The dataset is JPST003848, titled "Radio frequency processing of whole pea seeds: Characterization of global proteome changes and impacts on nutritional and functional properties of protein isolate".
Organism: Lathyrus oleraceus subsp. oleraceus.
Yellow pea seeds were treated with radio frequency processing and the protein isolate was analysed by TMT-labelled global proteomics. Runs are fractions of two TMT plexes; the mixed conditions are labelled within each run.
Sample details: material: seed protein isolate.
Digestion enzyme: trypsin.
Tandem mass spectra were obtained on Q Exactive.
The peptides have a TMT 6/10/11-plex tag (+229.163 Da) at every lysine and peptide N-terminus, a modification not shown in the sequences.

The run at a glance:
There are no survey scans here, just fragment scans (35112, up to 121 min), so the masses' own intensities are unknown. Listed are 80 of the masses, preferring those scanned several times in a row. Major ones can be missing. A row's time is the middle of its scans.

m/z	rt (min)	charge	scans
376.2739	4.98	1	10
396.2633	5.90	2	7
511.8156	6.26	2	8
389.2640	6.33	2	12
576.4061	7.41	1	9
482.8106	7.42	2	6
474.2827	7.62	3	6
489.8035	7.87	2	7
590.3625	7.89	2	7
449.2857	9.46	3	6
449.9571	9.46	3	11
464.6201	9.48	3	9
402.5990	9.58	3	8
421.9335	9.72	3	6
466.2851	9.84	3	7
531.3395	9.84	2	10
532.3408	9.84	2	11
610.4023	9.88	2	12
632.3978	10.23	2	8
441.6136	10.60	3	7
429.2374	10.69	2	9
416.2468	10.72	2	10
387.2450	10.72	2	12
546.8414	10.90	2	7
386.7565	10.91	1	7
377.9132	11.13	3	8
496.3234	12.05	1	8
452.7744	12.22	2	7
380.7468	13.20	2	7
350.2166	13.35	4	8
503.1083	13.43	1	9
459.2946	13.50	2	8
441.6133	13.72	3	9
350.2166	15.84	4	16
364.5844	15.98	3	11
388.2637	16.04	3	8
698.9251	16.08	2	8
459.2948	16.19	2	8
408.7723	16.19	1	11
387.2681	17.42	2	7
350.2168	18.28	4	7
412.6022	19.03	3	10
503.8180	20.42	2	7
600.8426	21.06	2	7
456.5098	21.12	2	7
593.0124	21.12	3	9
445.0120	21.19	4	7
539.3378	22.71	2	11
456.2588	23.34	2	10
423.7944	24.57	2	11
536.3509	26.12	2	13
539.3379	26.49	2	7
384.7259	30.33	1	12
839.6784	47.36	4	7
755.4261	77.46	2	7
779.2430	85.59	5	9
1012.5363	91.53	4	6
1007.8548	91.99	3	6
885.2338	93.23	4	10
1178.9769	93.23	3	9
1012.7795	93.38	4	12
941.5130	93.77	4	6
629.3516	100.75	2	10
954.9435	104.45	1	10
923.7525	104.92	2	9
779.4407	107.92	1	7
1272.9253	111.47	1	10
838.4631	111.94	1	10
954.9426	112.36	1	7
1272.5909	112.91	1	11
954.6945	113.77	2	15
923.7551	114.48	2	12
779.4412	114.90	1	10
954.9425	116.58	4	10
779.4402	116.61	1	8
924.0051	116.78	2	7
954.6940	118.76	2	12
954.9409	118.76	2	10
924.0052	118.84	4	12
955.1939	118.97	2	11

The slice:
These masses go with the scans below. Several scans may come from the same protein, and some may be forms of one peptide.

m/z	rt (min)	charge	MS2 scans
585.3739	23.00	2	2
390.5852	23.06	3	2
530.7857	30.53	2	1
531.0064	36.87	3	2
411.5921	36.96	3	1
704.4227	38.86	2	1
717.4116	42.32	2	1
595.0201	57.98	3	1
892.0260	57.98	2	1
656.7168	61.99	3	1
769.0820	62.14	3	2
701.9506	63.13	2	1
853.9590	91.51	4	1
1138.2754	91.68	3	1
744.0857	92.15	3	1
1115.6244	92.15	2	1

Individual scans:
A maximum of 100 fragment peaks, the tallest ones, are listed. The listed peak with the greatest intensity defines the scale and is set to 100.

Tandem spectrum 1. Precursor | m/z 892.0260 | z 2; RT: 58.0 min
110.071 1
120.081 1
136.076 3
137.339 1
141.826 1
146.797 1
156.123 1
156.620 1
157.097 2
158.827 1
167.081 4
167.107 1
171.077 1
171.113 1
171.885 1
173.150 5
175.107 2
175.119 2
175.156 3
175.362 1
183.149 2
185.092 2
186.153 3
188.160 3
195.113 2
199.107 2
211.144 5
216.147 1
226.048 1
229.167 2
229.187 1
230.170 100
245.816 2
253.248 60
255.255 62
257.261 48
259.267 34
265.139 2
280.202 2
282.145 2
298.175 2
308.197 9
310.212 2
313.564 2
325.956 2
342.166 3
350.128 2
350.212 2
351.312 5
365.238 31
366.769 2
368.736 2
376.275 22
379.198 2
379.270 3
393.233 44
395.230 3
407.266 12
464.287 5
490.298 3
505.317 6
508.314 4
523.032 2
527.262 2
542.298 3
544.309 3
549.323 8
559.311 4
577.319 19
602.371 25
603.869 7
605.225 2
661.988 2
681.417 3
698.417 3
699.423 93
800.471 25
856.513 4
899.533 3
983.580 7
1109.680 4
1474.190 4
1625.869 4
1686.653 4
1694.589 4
Peak assignments:
  376.275 y1 +K
  505.317 y2 +E
  602.371 y3 +P
  699.423 y4 +P
  800.471 y5 +T
  899.533 y6 +V
  1109.680 y8 +PL
  603.869 y9^2 +P
  393.233 b1 +Y
  577.319 b3 +PS
  983.580 b7
  681.417 y4-18
  559.311 b3-18
  365.238 a1
  549.323 a3
  282.145 internal PSP
  298.175 internal VTP
  308.197 internal PPL
  310.212 internal PLV
  379.198 internal PSPP
  395.230 internal SPPL
  407.266 internal PPLV
  508.314 internal PPLVT
  136.076 immonium Y
  230.170 cleaved tag
Putative peptide: YPSPPLVTPPEK
Posterior probability: 99%
Source protein: Glutathione S-transferase dhar3 (KIW84_053562, A0A9D4WTA4)

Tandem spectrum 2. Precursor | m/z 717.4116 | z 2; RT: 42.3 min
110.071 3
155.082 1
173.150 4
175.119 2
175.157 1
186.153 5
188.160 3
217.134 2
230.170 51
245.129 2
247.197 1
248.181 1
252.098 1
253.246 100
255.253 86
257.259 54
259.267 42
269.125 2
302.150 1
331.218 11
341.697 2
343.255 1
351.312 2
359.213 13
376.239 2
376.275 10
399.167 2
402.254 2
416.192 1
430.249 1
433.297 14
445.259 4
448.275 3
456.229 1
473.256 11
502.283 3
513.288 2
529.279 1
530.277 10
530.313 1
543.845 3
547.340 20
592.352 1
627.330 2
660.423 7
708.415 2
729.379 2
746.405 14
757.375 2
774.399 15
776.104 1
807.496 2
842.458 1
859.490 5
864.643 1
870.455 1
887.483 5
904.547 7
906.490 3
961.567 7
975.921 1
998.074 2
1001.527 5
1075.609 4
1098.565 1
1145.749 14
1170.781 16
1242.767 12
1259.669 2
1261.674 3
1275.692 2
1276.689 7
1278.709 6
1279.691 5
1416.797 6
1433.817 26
Peak assignments:
  376.275 y1 +K
  433.297 y2 +G
  547.340 y3 +N
  660.423 y4 +I
  807.496 y5 +F
  904.547 y6 +P
  961.567 y7 +G
  1075.609 y8 +N
  359.213 b1 +E
  473.256 b2 +N
  530.277 b3 +G
  627.330 b4 +P
  774.399 b5 +F
  887.483 b6 +I
  1001.527 b7 +N
  530.313 y3-17
  456.229 b2-17
  757.375 b5-17
  870.455 b6-17
  331.218 a1
  445.259 a2
  502.283 a3
  746.405 a5
  859.490 a6
  1433.817 p
  269.125 internal NGP
  302.150 internal GPF
  416.192 internal NGPF
  529.279 internal PFING
  230.170 cleaved tag
Putative peptide: ENGPFINGK
Posterior probability: 99%
Source protein: Glutathione S-transferase dhar3 (KIW84_053562, A0A9D4WTA4)

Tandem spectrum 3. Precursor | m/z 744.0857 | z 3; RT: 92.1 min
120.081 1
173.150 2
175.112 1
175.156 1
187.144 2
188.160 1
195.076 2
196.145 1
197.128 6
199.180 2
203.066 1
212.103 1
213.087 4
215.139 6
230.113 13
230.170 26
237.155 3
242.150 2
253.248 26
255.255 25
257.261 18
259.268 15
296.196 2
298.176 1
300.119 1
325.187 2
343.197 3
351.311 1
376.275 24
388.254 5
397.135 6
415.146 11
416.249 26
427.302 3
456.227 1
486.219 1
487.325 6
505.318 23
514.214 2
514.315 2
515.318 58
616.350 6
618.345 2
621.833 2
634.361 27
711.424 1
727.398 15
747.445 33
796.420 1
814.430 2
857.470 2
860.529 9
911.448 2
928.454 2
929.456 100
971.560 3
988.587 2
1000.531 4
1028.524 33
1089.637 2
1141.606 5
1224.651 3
Peak assignments:
  376.275 y1 +K
  505.318 y2 +E
  634.361 y3 +E
  747.445 y4 +L
  860.529 y5 +I
  988.587 y6 +Q
  1089.637 y7 +T
  416.249 b1 +W
  515.318 b2 +V
  727.398 b4 +PD
  814.430 b5 +S
  929.456 b6 +D
  1028.524 b7 +V
  1141.606 b8 +I
  616.350 y3-18
  971.560 y6-17
  796.420 b5-18
  911.448 b6-18
  1224.651 b9-18
  388.254 a1
  487.325 a2
  1000.531 a7
  187.144 internal IT-28
  197.128 internal VP
  203.066 internal DS
  212.103 internal TQ-18
  213.087 internal PD
  215.139 internal IT
  230.113 internal TQ
  242.150 internal QI
  300.119 internal PDS
  325.187 internal ITQ-18
  343.197 internal ITQ
  415.146 internal PDSD
  514.214 internal PDSDV
  230.170 cleaved tag
Putative peptide: WVPDSDVITQILEEK
Posterior probability: 99%
Source protein: Glutathione S-transferase dhar3 (KIW84_053562, A0A9D4WTA4)

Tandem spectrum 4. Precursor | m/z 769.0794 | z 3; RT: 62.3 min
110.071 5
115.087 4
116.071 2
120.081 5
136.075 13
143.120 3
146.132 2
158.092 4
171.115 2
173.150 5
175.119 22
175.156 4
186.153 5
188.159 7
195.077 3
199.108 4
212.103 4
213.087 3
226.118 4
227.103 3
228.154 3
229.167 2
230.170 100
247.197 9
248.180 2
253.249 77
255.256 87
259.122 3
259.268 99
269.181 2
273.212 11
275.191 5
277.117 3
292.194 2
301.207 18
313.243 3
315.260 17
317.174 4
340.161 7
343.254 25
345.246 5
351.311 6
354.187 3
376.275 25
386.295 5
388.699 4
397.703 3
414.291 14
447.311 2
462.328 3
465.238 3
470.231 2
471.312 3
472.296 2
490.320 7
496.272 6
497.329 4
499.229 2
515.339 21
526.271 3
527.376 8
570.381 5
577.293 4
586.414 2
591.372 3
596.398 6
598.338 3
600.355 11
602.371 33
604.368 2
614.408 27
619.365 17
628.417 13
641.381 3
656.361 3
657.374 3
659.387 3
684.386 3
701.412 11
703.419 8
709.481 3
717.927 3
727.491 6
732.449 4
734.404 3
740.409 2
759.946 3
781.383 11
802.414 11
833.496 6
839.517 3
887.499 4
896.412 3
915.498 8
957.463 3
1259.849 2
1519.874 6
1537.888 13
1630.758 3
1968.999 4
Peak assignments: none
Putative peptide: none found

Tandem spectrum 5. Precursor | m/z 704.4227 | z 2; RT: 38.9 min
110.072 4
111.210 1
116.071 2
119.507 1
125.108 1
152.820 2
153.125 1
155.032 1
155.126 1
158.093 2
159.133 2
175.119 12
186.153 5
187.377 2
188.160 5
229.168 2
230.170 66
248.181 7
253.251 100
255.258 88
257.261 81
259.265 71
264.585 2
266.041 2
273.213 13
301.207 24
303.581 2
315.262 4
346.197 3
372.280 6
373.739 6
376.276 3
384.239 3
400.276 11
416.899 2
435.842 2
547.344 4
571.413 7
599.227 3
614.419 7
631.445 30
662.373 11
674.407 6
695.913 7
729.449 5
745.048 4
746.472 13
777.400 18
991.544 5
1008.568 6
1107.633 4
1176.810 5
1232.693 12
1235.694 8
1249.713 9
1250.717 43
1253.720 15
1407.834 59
Peak assignments:
  175.119 y1 +R
  631.445 y3 +KV
  746.472 y4 +D
  373.739 y4^2
  1008.568 y6 +FD
  1107.633 y7 +V
  301.207 b1 +A
  400.276 b2 +V
  547.344 b3 +F
  662.373 b4 +D
  777.400 b5 +D
  158.093 y1-17
  614.419 y3-17
  729.449 y4-17
  991.544 y6-17
  273.213 a1
  372.280 a2
  695.913 p-17^2
  1407.834 p
  230.170 cleaved tag
Putative peptide: AVFDDKVR
Posterior probability: 99%
Source protein: Cupin type-1 domain-containing protein (KIW84_061704, A0A9D4W4Y0)

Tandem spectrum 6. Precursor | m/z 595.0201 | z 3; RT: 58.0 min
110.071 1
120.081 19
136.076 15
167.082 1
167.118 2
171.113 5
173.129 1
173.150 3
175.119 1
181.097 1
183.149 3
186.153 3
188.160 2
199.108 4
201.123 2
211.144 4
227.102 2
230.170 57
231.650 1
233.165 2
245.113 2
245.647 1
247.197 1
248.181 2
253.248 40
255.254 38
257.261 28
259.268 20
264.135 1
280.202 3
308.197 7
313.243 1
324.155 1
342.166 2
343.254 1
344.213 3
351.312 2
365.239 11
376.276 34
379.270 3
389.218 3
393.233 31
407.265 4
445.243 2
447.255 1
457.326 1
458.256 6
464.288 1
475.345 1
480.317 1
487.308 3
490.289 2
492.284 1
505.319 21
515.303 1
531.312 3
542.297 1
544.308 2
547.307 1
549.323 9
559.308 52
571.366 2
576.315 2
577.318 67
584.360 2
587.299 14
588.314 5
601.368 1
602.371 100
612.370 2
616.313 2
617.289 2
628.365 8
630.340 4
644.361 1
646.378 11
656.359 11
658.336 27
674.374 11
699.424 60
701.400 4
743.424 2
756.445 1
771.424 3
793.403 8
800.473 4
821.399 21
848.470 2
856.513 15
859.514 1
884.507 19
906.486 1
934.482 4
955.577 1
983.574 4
The same neutral mass as scan 1, at another charge and at about the same time. Shared peaks include scan 1's b1, b3, b7, y1, y2, y3, y4 and y5.
Peak assignments:
  376.276 y1 +K
  505.319 y2 +E
  602.371 y3 +P
  699.424 y4 +P
  800.473 y5 +T
  393.233 b1 +Y
  490.289 b2 +P
  577.318 b3 +S
  674.374 b4 +P
  771.424 b5 +P
  884.507 b6 +L
  983.574 b7 +V
  487.308 y2-18
  584.360 y3-18
  559.308 b3-18
  656.359 b4-18
  365.239 a1
  549.323 a3
  646.378 a4
  743.424 a5
  856.513 a6
  955.577 a7
  171.113 internal TP-28
  173.129 internal VT-28
  181.097 internal TP-18
  183.149 internal PL-28
  199.108 internal TP
  201.123 internal VT
  211.144 internal PL
  227.102 internal PE
  308.197 internal PPL
  324.155 internal PPE
  407.265 internal PPLV
  492.284 internal PSPPL
  136.076 immonium Y
  230.170 cleaved tag
Putative peptide: YPSPPLVTPPEK
Posterior probability: 99%
Source protein: Glutathione S-transferase dhar3 (KIW84_053562, A0A9D4WTA4)

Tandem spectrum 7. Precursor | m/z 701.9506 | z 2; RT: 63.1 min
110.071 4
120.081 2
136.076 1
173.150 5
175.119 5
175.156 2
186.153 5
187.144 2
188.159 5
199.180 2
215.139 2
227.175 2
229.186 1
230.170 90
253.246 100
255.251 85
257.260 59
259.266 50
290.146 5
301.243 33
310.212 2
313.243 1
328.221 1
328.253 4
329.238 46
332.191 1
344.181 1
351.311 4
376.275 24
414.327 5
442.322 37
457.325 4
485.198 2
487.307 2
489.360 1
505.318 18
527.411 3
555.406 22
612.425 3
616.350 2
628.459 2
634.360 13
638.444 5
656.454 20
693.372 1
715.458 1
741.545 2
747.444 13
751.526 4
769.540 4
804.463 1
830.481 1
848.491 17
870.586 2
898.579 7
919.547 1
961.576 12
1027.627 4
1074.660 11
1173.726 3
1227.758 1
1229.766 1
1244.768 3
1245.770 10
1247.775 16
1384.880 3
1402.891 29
Peak assignments:
  376.275 y1 +K
  505.318 y2 +E
  634.360 y3 +E
  747.444 y4 +L
  848.491 y5 +T
  961.576 y6 +L
  1074.660 y7 +L
  329.238 b1 +V
  442.322 b2 +L
  555.406 b3 +L
  656.454 b4 +T
  769.540 b5 +L
  898.579 b6 +E
  1027.627 b7 +E
  487.307 y2-18
  616.350 y3-18
  830.481 y5-18
  638.444 b4-18
  751.526 b5-18
  301.243 a1
  414.327 a2
  527.411 a3
  628.459 a4
  741.545 a5
  870.586 a6
  1402.891 p
  310.212 internal LLT-18
  328.221 internal LLT
  344.181 internal TLE
  230.170 cleaved tag
Putative peptide: VLLTLEEK
Posterior probability: 99%
Source protein: Glutathione S-transferase dhar3 (KIW84_053562, A0A9D4WTA4)

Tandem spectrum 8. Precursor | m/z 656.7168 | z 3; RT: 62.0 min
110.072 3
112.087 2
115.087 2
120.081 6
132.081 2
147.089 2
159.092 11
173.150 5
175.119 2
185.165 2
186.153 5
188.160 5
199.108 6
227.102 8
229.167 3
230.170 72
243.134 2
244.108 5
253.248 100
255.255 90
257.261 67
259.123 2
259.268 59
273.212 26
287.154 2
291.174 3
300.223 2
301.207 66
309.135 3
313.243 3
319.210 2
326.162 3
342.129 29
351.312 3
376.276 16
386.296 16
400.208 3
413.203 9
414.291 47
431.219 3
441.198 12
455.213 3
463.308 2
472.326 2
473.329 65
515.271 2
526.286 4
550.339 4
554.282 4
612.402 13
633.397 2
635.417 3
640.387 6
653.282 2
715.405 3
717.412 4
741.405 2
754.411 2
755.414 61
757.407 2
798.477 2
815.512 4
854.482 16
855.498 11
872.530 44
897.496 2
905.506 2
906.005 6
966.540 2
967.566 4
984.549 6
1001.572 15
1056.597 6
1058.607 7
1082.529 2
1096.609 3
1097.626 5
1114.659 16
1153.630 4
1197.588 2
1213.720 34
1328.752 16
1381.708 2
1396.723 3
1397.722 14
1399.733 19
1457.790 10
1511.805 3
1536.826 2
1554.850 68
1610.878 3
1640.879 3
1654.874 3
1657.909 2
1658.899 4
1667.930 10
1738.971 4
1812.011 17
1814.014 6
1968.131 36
Peak assignments:
  376.276 y1 +K
  473.329 y2 +P
  815.512 y4 +WR
  872.530 y5 +G
  1001.572 y6 +E
  1114.659 y7 +I
  1213.720 y8 +V
  1328.752 y9 +D
  1457.790 y10 +E
  1554.850 y11 +P
  1667.930 y12 +L
  301.207 b1 +A
  414.291 b2 +L
  640.387 b4 +PE
  755.414 b5 +D
  854.482 b6 +V
  967.566 b7 +I
  1096.609 b8 +E
  1153.630 b9 +G
  612.402 y3-17
  798.477 y4-17
  855.498 y5-17
  984.549 y6-17
  1097.626 y7-17
  1536.826 y11-18
  273.212 a1
  386.296 a2
  1968.131 p
  199.108 internal PE-28
  227.102 internal PE
  243.134 internal IE
  244.108 internal GW
  342.129 internal PED
  400.208 internal GWR
  441.198 internal PEDV
  455.213 internal LPED
  554.282 internal PEDVI
  112.087 immonium R-17
  159.092 immonium W
  230.170 cleaved tag
Putative peptide: ALPEDVIEGWRPK
Posterior probability: 99%
Source protein: Glutathione S-transferase dhar3 (KIW84_053562, A0A9D4WTA4)

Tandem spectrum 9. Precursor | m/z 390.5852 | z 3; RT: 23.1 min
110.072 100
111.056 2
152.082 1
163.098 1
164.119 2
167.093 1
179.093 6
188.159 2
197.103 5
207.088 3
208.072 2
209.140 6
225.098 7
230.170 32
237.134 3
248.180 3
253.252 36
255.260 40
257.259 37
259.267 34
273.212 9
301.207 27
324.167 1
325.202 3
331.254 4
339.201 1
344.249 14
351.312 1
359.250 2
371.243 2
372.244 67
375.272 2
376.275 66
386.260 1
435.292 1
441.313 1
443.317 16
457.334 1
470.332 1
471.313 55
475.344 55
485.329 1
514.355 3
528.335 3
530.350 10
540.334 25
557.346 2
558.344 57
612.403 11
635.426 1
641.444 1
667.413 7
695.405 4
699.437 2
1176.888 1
Peak assignments:
  376.275 y1 +K
  475.344 y2 +V
  612.403 y3 +H
  699.437 y4 +S
  301.207 b1 +A
  372.244 b2 +A
  471.313 b3 +V
  558.344 b4 +S
  695.405 b5 +H
  359.250 y1-17
  457.334 y2-18
  540.334 b4-18
  339.201 b5-18^2
  273.212 a1
  344.249 a2
  443.317 a3
  530.350 a4
  667.413 a5
  197.103 internal SH-28
  207.088 internal SH-18
  209.140 internal HV-28
  225.098 internal SH
  237.134 internal HV
  324.167 internal VSH
  110.072 immonium H
  230.170 cleaved tag
Putative peptide: AAVSHVK
Posterior probability: 99%
Source protein: Cupin type-1 domain-containing protein (KIW84_061704, A0A9D4W4Y0)

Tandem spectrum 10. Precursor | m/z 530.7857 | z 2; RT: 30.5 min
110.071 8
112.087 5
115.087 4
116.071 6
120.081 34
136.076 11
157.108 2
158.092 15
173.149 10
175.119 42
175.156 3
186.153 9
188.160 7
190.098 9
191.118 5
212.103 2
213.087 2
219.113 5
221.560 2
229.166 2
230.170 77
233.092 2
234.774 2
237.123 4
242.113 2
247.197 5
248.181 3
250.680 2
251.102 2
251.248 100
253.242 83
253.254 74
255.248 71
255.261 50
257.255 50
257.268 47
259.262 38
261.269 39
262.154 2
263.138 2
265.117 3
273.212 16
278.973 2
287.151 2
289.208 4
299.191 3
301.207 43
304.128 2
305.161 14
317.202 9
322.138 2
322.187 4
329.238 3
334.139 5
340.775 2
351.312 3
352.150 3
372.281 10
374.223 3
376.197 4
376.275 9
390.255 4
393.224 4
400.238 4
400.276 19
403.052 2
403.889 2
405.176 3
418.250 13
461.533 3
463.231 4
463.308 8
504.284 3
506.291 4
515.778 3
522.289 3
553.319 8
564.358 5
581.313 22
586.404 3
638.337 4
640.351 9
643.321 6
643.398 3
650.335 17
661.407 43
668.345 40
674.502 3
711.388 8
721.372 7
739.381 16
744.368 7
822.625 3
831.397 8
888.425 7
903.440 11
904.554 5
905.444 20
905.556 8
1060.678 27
Peak assignments:
  175.119 y1 +R
  322.187 y2 +F
  393.224 y3 +A
  643.321 y5 +YS
  744.368 y6 +T
  317.202 b1 +S
  418.250 b2 +T
  581.313 b3 +Y
  668.345 b4 +S
  739.381 b5 +A
  157.108 y1-18
  158.092 y1-17
  305.161 y2-17
  376.197 y3-17
  463.231 y4-17
  400.238 b2-18
  650.335 b4-18
  721.372 b5-18
  289.208 a1
  390.255 a2
  553.319 a3
  640.351 a4
  711.388 a5
  304.128 internal YSA-18
  322.138 internal YSA
  334.139 internal TYS-18
  352.150 internal TYS
  112.087 immonium R-17
  120.081 immonium F
  136.076 immonium Y
  230.170 cleaved tag
Putative peptide: STYSAFR
Posterior probability: 99%
Source protein: Nicotinamidase 2 (KIW84_063161, A0A9D4W6Y5)

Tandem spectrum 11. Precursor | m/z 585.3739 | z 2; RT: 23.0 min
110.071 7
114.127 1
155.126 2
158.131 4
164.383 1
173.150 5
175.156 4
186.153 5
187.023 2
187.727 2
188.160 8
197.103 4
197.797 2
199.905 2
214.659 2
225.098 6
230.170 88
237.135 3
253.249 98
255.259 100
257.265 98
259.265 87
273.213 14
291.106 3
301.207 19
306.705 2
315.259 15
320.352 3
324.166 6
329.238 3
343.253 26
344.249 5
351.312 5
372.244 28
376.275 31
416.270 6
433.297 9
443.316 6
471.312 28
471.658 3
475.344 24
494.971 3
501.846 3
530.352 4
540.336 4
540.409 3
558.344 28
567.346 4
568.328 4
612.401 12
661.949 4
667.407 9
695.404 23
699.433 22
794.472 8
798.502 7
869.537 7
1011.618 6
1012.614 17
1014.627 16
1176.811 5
The same neutral mass as scan 9, in a different charge state and at about the same time. Recurring here: scan 9's b2, b3, b4, b5, y1, y2, y3 and y4.
Peak assignments:
  376.275 y1 +K
  475.344 y2 +V
  612.401 y3 +H
  699.433 y4 +S
  798.502 y5 +V
  869.537 y6 +A
  301.207 b1 +A
  372.244 b2 +A
  471.312 b3 +V
  558.344 b4 +S
  695.404 b5 +H
  794.472 b6 +V
  540.336 b4-18
  273.213 a1
  344.249 a2
  443.316 a3
  530.352 a4
  667.407 a5
  324.166 internal VSH
  110.071 immonium H
  230.170 cleaved tag
Putative peptide: AAVSHVK
Posterior probability: 99%
Source protein: Cupin type-1 domain-containing protein (KIW84_061704, A0A9D4W4Y0)

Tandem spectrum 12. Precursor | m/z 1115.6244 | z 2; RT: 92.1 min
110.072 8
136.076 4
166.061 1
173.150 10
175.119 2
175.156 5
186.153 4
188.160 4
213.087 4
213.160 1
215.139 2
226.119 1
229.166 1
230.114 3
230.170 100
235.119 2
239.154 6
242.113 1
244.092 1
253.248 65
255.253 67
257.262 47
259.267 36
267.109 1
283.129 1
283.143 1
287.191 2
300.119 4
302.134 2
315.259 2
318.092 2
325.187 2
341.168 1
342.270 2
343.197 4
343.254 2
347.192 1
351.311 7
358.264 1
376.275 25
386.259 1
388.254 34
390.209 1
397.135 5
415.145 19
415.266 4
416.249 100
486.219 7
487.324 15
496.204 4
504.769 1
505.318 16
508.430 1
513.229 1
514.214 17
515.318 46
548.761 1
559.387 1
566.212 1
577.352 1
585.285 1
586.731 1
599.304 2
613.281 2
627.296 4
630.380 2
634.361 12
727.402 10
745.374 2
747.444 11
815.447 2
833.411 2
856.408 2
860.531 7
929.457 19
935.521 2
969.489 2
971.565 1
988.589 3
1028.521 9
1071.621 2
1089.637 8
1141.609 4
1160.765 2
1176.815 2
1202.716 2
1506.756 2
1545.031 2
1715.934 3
The same neutral mass as scan 3, at another charge and at about the same time. Shared peaks include scan 3's b8, y1, y2, y3, y4, y5, y6 and y7.
Peak assignments:
  376.275 y1 +K
  505.318 y2 +E
  634.361 y3 +E
  747.444 y4 +L
  860.531 y5 +I
  988.589 y6 +Q
  1089.637 y7 +T
  1202.716 y8 +I
  1715.934 y13
  416.249 b1 +W
  515.318 b2 +V
  727.402 b4 +PD
  929.457 b6 +SD
  1028.521 b7 +V
  1141.609 b8 +I
  358.264 y1-18
  971.565 y6-17
  1071.621 y7-18
  388.254 a1
  487.324 a2
  300.119 internal PDS
  302.134 internal SDV
  318.092 internal DSD
  325.187 internal ITQ-18
  343.197 internal ITQ
  415.145 internal PDSD
  514.214 internal PDSDV
  627.296 internal PDSDVI
  230.170 cleaved tag
Putative peptide: WVPDSDVITQILEEK
Posterior probability: 99%
Source protein: Glutathione S-transferase dhar3 (KIW84_053562, A0A9D4WTA4)

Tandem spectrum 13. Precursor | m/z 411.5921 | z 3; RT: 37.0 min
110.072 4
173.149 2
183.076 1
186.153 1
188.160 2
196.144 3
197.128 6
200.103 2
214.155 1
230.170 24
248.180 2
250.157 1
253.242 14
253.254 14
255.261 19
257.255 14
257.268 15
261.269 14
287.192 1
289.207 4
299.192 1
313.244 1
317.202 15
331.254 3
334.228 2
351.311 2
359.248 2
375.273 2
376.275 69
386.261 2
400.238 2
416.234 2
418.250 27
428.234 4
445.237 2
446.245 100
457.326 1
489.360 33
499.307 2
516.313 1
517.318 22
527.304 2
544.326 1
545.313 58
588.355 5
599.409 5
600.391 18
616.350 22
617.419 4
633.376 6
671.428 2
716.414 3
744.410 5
Peak assignments:
  376.275 y1 +K
  489.360 y2 +I
  617.419 y3 +Q
  317.202 b1 +S
  446.245 b2 +E
  545.313 b3 +V
  616.350 b4 +A
  744.410 b5 +Q
  359.248 y1-17
  599.409 y3-18
  600.391 y3-17
  671.428 y4-17
  428.234 b2-18
  527.304 b3-18
  289.207 a1
  418.250 a2
  517.318 a3
  588.355 a4
  716.414 a5
  200.103 internal AQ
  230.170 cleaved tag
Putative peptide: SEVAQIK
Posterior probability: 99%
Source protein: Cupin type-1 domain-containing protein (KIW84_061704, A0A9D4W4Y0)

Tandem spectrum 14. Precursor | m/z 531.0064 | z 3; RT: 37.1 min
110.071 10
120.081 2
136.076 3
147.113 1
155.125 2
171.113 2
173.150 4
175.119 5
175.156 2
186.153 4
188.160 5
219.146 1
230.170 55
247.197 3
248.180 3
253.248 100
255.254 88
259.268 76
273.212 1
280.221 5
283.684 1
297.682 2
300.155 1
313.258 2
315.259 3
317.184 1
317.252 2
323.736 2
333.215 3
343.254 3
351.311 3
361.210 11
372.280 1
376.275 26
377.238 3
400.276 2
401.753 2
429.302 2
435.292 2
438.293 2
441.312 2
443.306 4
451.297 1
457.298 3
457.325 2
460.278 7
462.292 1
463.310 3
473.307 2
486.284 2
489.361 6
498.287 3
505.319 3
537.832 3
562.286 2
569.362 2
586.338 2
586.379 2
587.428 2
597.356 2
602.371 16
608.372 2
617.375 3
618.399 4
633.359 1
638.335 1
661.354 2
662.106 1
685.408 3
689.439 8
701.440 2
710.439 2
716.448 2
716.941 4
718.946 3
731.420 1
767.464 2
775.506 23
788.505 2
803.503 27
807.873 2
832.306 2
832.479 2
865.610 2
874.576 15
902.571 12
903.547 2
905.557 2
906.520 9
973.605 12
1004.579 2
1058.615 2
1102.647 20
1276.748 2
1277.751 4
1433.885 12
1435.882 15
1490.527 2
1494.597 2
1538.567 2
Relative to scan 13, the neutral mass is about 358.24 Da heavier. Recurring here: that scan's y1 and y2. Shifted by that mass: that scan's b5 to 1102.647 (b6 here).
Peak assignments:
  376.275 y1 +K
  489.361 y2 +I
  618.399 y3 +Q(+0.98)
  689.439 y4 +A
  788.505 y5 +V
  1004.579 y7 +SE
  587.428 b1 +K
  803.503 b3 +SE
  902.571 b4 +V
  973.605 b5 +A
  1102.647 b6 +Q(+0.98)
  608.372 b7^2 +I
  775.506 a3
  874.576 a4
  230.170 cleaved tag
Putative peptide: KSEVAQ(+0.98)IK
Posterior probability: 99%
Source protein: Cupin type-1 domain-containing protein (KIW84_061704, A0A9D4W4Y0)

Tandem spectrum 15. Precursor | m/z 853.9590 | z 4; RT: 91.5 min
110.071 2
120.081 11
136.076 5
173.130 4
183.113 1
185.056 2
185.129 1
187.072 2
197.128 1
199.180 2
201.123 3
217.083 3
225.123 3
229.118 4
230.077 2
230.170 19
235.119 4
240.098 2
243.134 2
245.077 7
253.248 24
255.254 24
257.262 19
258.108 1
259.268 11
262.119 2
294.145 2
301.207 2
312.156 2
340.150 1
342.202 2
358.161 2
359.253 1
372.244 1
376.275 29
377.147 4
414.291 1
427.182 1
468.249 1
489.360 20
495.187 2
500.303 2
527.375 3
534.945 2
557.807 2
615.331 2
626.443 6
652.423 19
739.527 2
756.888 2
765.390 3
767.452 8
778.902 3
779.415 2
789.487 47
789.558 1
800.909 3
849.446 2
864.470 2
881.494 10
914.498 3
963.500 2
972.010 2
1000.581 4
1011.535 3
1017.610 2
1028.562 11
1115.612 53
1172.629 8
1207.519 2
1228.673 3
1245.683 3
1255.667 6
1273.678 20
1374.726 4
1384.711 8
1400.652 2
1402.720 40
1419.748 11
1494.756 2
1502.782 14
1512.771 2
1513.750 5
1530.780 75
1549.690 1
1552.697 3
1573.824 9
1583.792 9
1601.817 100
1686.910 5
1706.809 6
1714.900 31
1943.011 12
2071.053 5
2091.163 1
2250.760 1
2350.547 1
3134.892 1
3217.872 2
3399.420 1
Peak assignments:
  376.275 y1 +K
  489.360 y2 +L
  652.423 y3 +Y
  767.452 y4 +D
  881.494 y5 +N
  1028.562 y6 +F
  1228.673 y8 +SI
  789.487 b3 +SKD
  1000.581 b5 +PN
  1115.612 b6 +D
  1172.629 b7 +G
  1273.678 b8 +T
  1402.720 b9 +E
  1530.780 b10 +Q
  1601.817 b11 +A
  1714.900 b12 +L
  914.498 b13^2 +L
  1943.011 b14 +D
  972.010 b14^2
  359.253 y1-17
  864.470 y5-17
  1011.535 y6-17
  1255.667 b8-18
  1384.711 b9-18
  1512.771 b10-18
  1513.750 b10-17
  756.888 b10-18^2
  963.500 b14-17^2
  1245.683 a8
  1374.726 a9
  1502.782 a10
  1573.824 a11
  1686.910 a12
  173.130 internal LS-28
  183.113 internal LS-18
  185.129 internal AL
  201.123 internal LS
  217.083 internal DE-28
  225.123 internal EL-18
  229.118 internal LD
  230.077 internal ND
  240.098 internal EQ-18
  243.134 internal EL
  245.077 internal DE
  258.108 internal EQ
  262.119 internal FN
  340.150 internal LDE-18
  342.202 internal LLD
  358.161 internal LDE
  377.147 internal FND
  120.081 immonium F
  136.076 immonium Y
  230.170 cleaved tag
Putative peptide: SKDPNDGTEQALLDELSIFNDYLK
Posterior probability: 99%
Source protein: Glutathione S-transferase dhar3 (KIW84_053562, A0A9D4WTA4)

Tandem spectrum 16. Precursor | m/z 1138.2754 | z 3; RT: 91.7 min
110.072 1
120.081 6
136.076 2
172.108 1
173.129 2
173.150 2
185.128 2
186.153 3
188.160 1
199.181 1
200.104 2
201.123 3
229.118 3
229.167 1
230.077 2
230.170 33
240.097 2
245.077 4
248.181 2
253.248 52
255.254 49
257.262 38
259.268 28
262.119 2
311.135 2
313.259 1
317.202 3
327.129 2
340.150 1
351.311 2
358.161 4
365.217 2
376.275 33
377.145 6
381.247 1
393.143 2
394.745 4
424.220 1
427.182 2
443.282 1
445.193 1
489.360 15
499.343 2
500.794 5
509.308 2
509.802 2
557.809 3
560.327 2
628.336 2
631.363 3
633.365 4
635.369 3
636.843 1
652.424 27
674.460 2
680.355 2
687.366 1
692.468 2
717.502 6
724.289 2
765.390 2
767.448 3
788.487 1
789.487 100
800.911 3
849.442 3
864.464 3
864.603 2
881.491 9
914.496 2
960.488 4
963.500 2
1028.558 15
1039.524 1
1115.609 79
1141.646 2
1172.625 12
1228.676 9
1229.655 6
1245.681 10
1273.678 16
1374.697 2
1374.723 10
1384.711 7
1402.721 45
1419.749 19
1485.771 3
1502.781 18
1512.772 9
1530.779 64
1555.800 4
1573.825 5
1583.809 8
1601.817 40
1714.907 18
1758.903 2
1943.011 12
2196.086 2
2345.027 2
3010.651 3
The same neutral mass as scan 15, at another charge and at about the same time. The peaks in common include scan 15's b14, y1, y2, y3, y4, y5, y6 and y8.
Peak assignments:
  376.275 y1 +K
  489.360 y2 +L
  652.424 y3 +Y
  767.448 y4 +D
  881.491 y5 +N
  1028.558 y6 +F
  1141.646 y7 +I
  1228.676 y8 +S
  317.202 b1 +S
  674.460 b2 +K
  789.487 b3 +D
  500.794 b5^2 +PN
  1115.609 b6 +D
  1172.625 b7 +G
  1273.678 b8 +T
  1402.721 b9 +E
  1530.779 b10 +Q
  1601.817 b11 +A
  1714.907 b12 +L
  914.496 b13^2 +L
  1943.011 b14 +D
  864.464 y5-17
  628.336 b8-18^2
  1384.711 b9-18
  1512.772 b10-18
  1583.809 b11-18
  849.442 b12-17^2
  963.500 b14-17^2
  1245.681 a8
  1374.723 a9
  1502.781 a10
  1573.825 a11
  172.108 internal QA-28
  173.129 internal LS-28
  185.128 internal AL
  200.104 internal QA
  201.123 internal LS
  229.118 internal LD
  230.077 internal ND
  245.077 internal DE
  262.119 internal FN
  327.129 internal DPN
  340.150 internal LDE-18
  358.161 internal LDE
  377.145 internal FND
  393.143 internal NDY
  445.193 internal DELS
  120.081 immonium F
  136.076 immonium Y
  230.170 cleaved tag
Putative peptide: SKDPNDGTEQALLDELSIFNDYLK
Posterior probability: 99%
Source protein: Glutathione S-transferase dhar3 (KIW84_053562, A0A9D4WTA4)

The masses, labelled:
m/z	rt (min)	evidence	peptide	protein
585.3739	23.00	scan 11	AAVSHVK	Cupin type-1 domain-containing protein (A0A9D4W4Y0)
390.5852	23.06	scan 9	AAVSHVK	Cupin type-1 domain-containing protein (A0A9D4W4Y0)
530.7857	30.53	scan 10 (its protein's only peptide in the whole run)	STYSAFR	Nicotinamidase 2 (A0A9D4W6Y5) (rests on one peptide)
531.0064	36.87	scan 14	KSEVAQ(+0.98)IK	Cupin type-1 domain-containing protein (A0A9D4W4Y0)
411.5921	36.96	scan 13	SEVAQIK	Cupin type-1 domain-containing protein (A0A9D4W4Y0)
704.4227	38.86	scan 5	AVFDDKVR	Cupin type-1 domain-containing protein (A0A9D4W4Y0)
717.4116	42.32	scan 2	ENGPFINGK	Glutathione S-transferase dhar3 (A0A9D4WTA4)
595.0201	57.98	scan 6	YPSPPLVTPPEK	Glutathione S-transferase dhar3 (A0A9D4WTA4)
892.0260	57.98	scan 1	YPSPPLVTPPEK	Glutathione S-transferase dhar3 (A0A9D4WTA4)
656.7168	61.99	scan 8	ALPEDVIEGWRPK	Glutathione S-transferase dhar3 (A0A9D4WTA4)
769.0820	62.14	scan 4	unknown	-
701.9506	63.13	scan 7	VLLTLEEK	Glutathione S-transferase dhar3 (A0A9D4WTA4)
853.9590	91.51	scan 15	SKDPNDGTEQALLDELSIFNDYLK	Glutathione S-transferase dhar3 (A0A9D4WTA4)
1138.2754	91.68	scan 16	SKDPNDGTEQALLDELSIFNDYLK	Glutathione S-transferase dhar3 (A0A9D4WTA4)
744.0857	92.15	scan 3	WVPDSDVITQILEEK	Glutathione S-transferase dhar3 (A0A9D4WTA4)
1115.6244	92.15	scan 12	WVPDSDVITQILEEK	Glutathione S-transferase dhar3 (A0A9D4WTA4)

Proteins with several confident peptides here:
- Scans 1, 2, 3, 6, 7, 8, 12, 15 and 16: 6 peptides of Glutathione S-transferase dhar3 (KIW84_053562, A0A9D4WTA4). These scans cover residues 78-85, 121-147, 164-196 and 249-261 of its 264 residues.
- Scans 5, 9, 11, 13 and 14: 4 peptides of Cupin type-1 domain-containing protein (KIW84_061704, A0A9D4W4Y0). These scans cover residues 485-492, 526-532 and 551-558 of its 572 residues.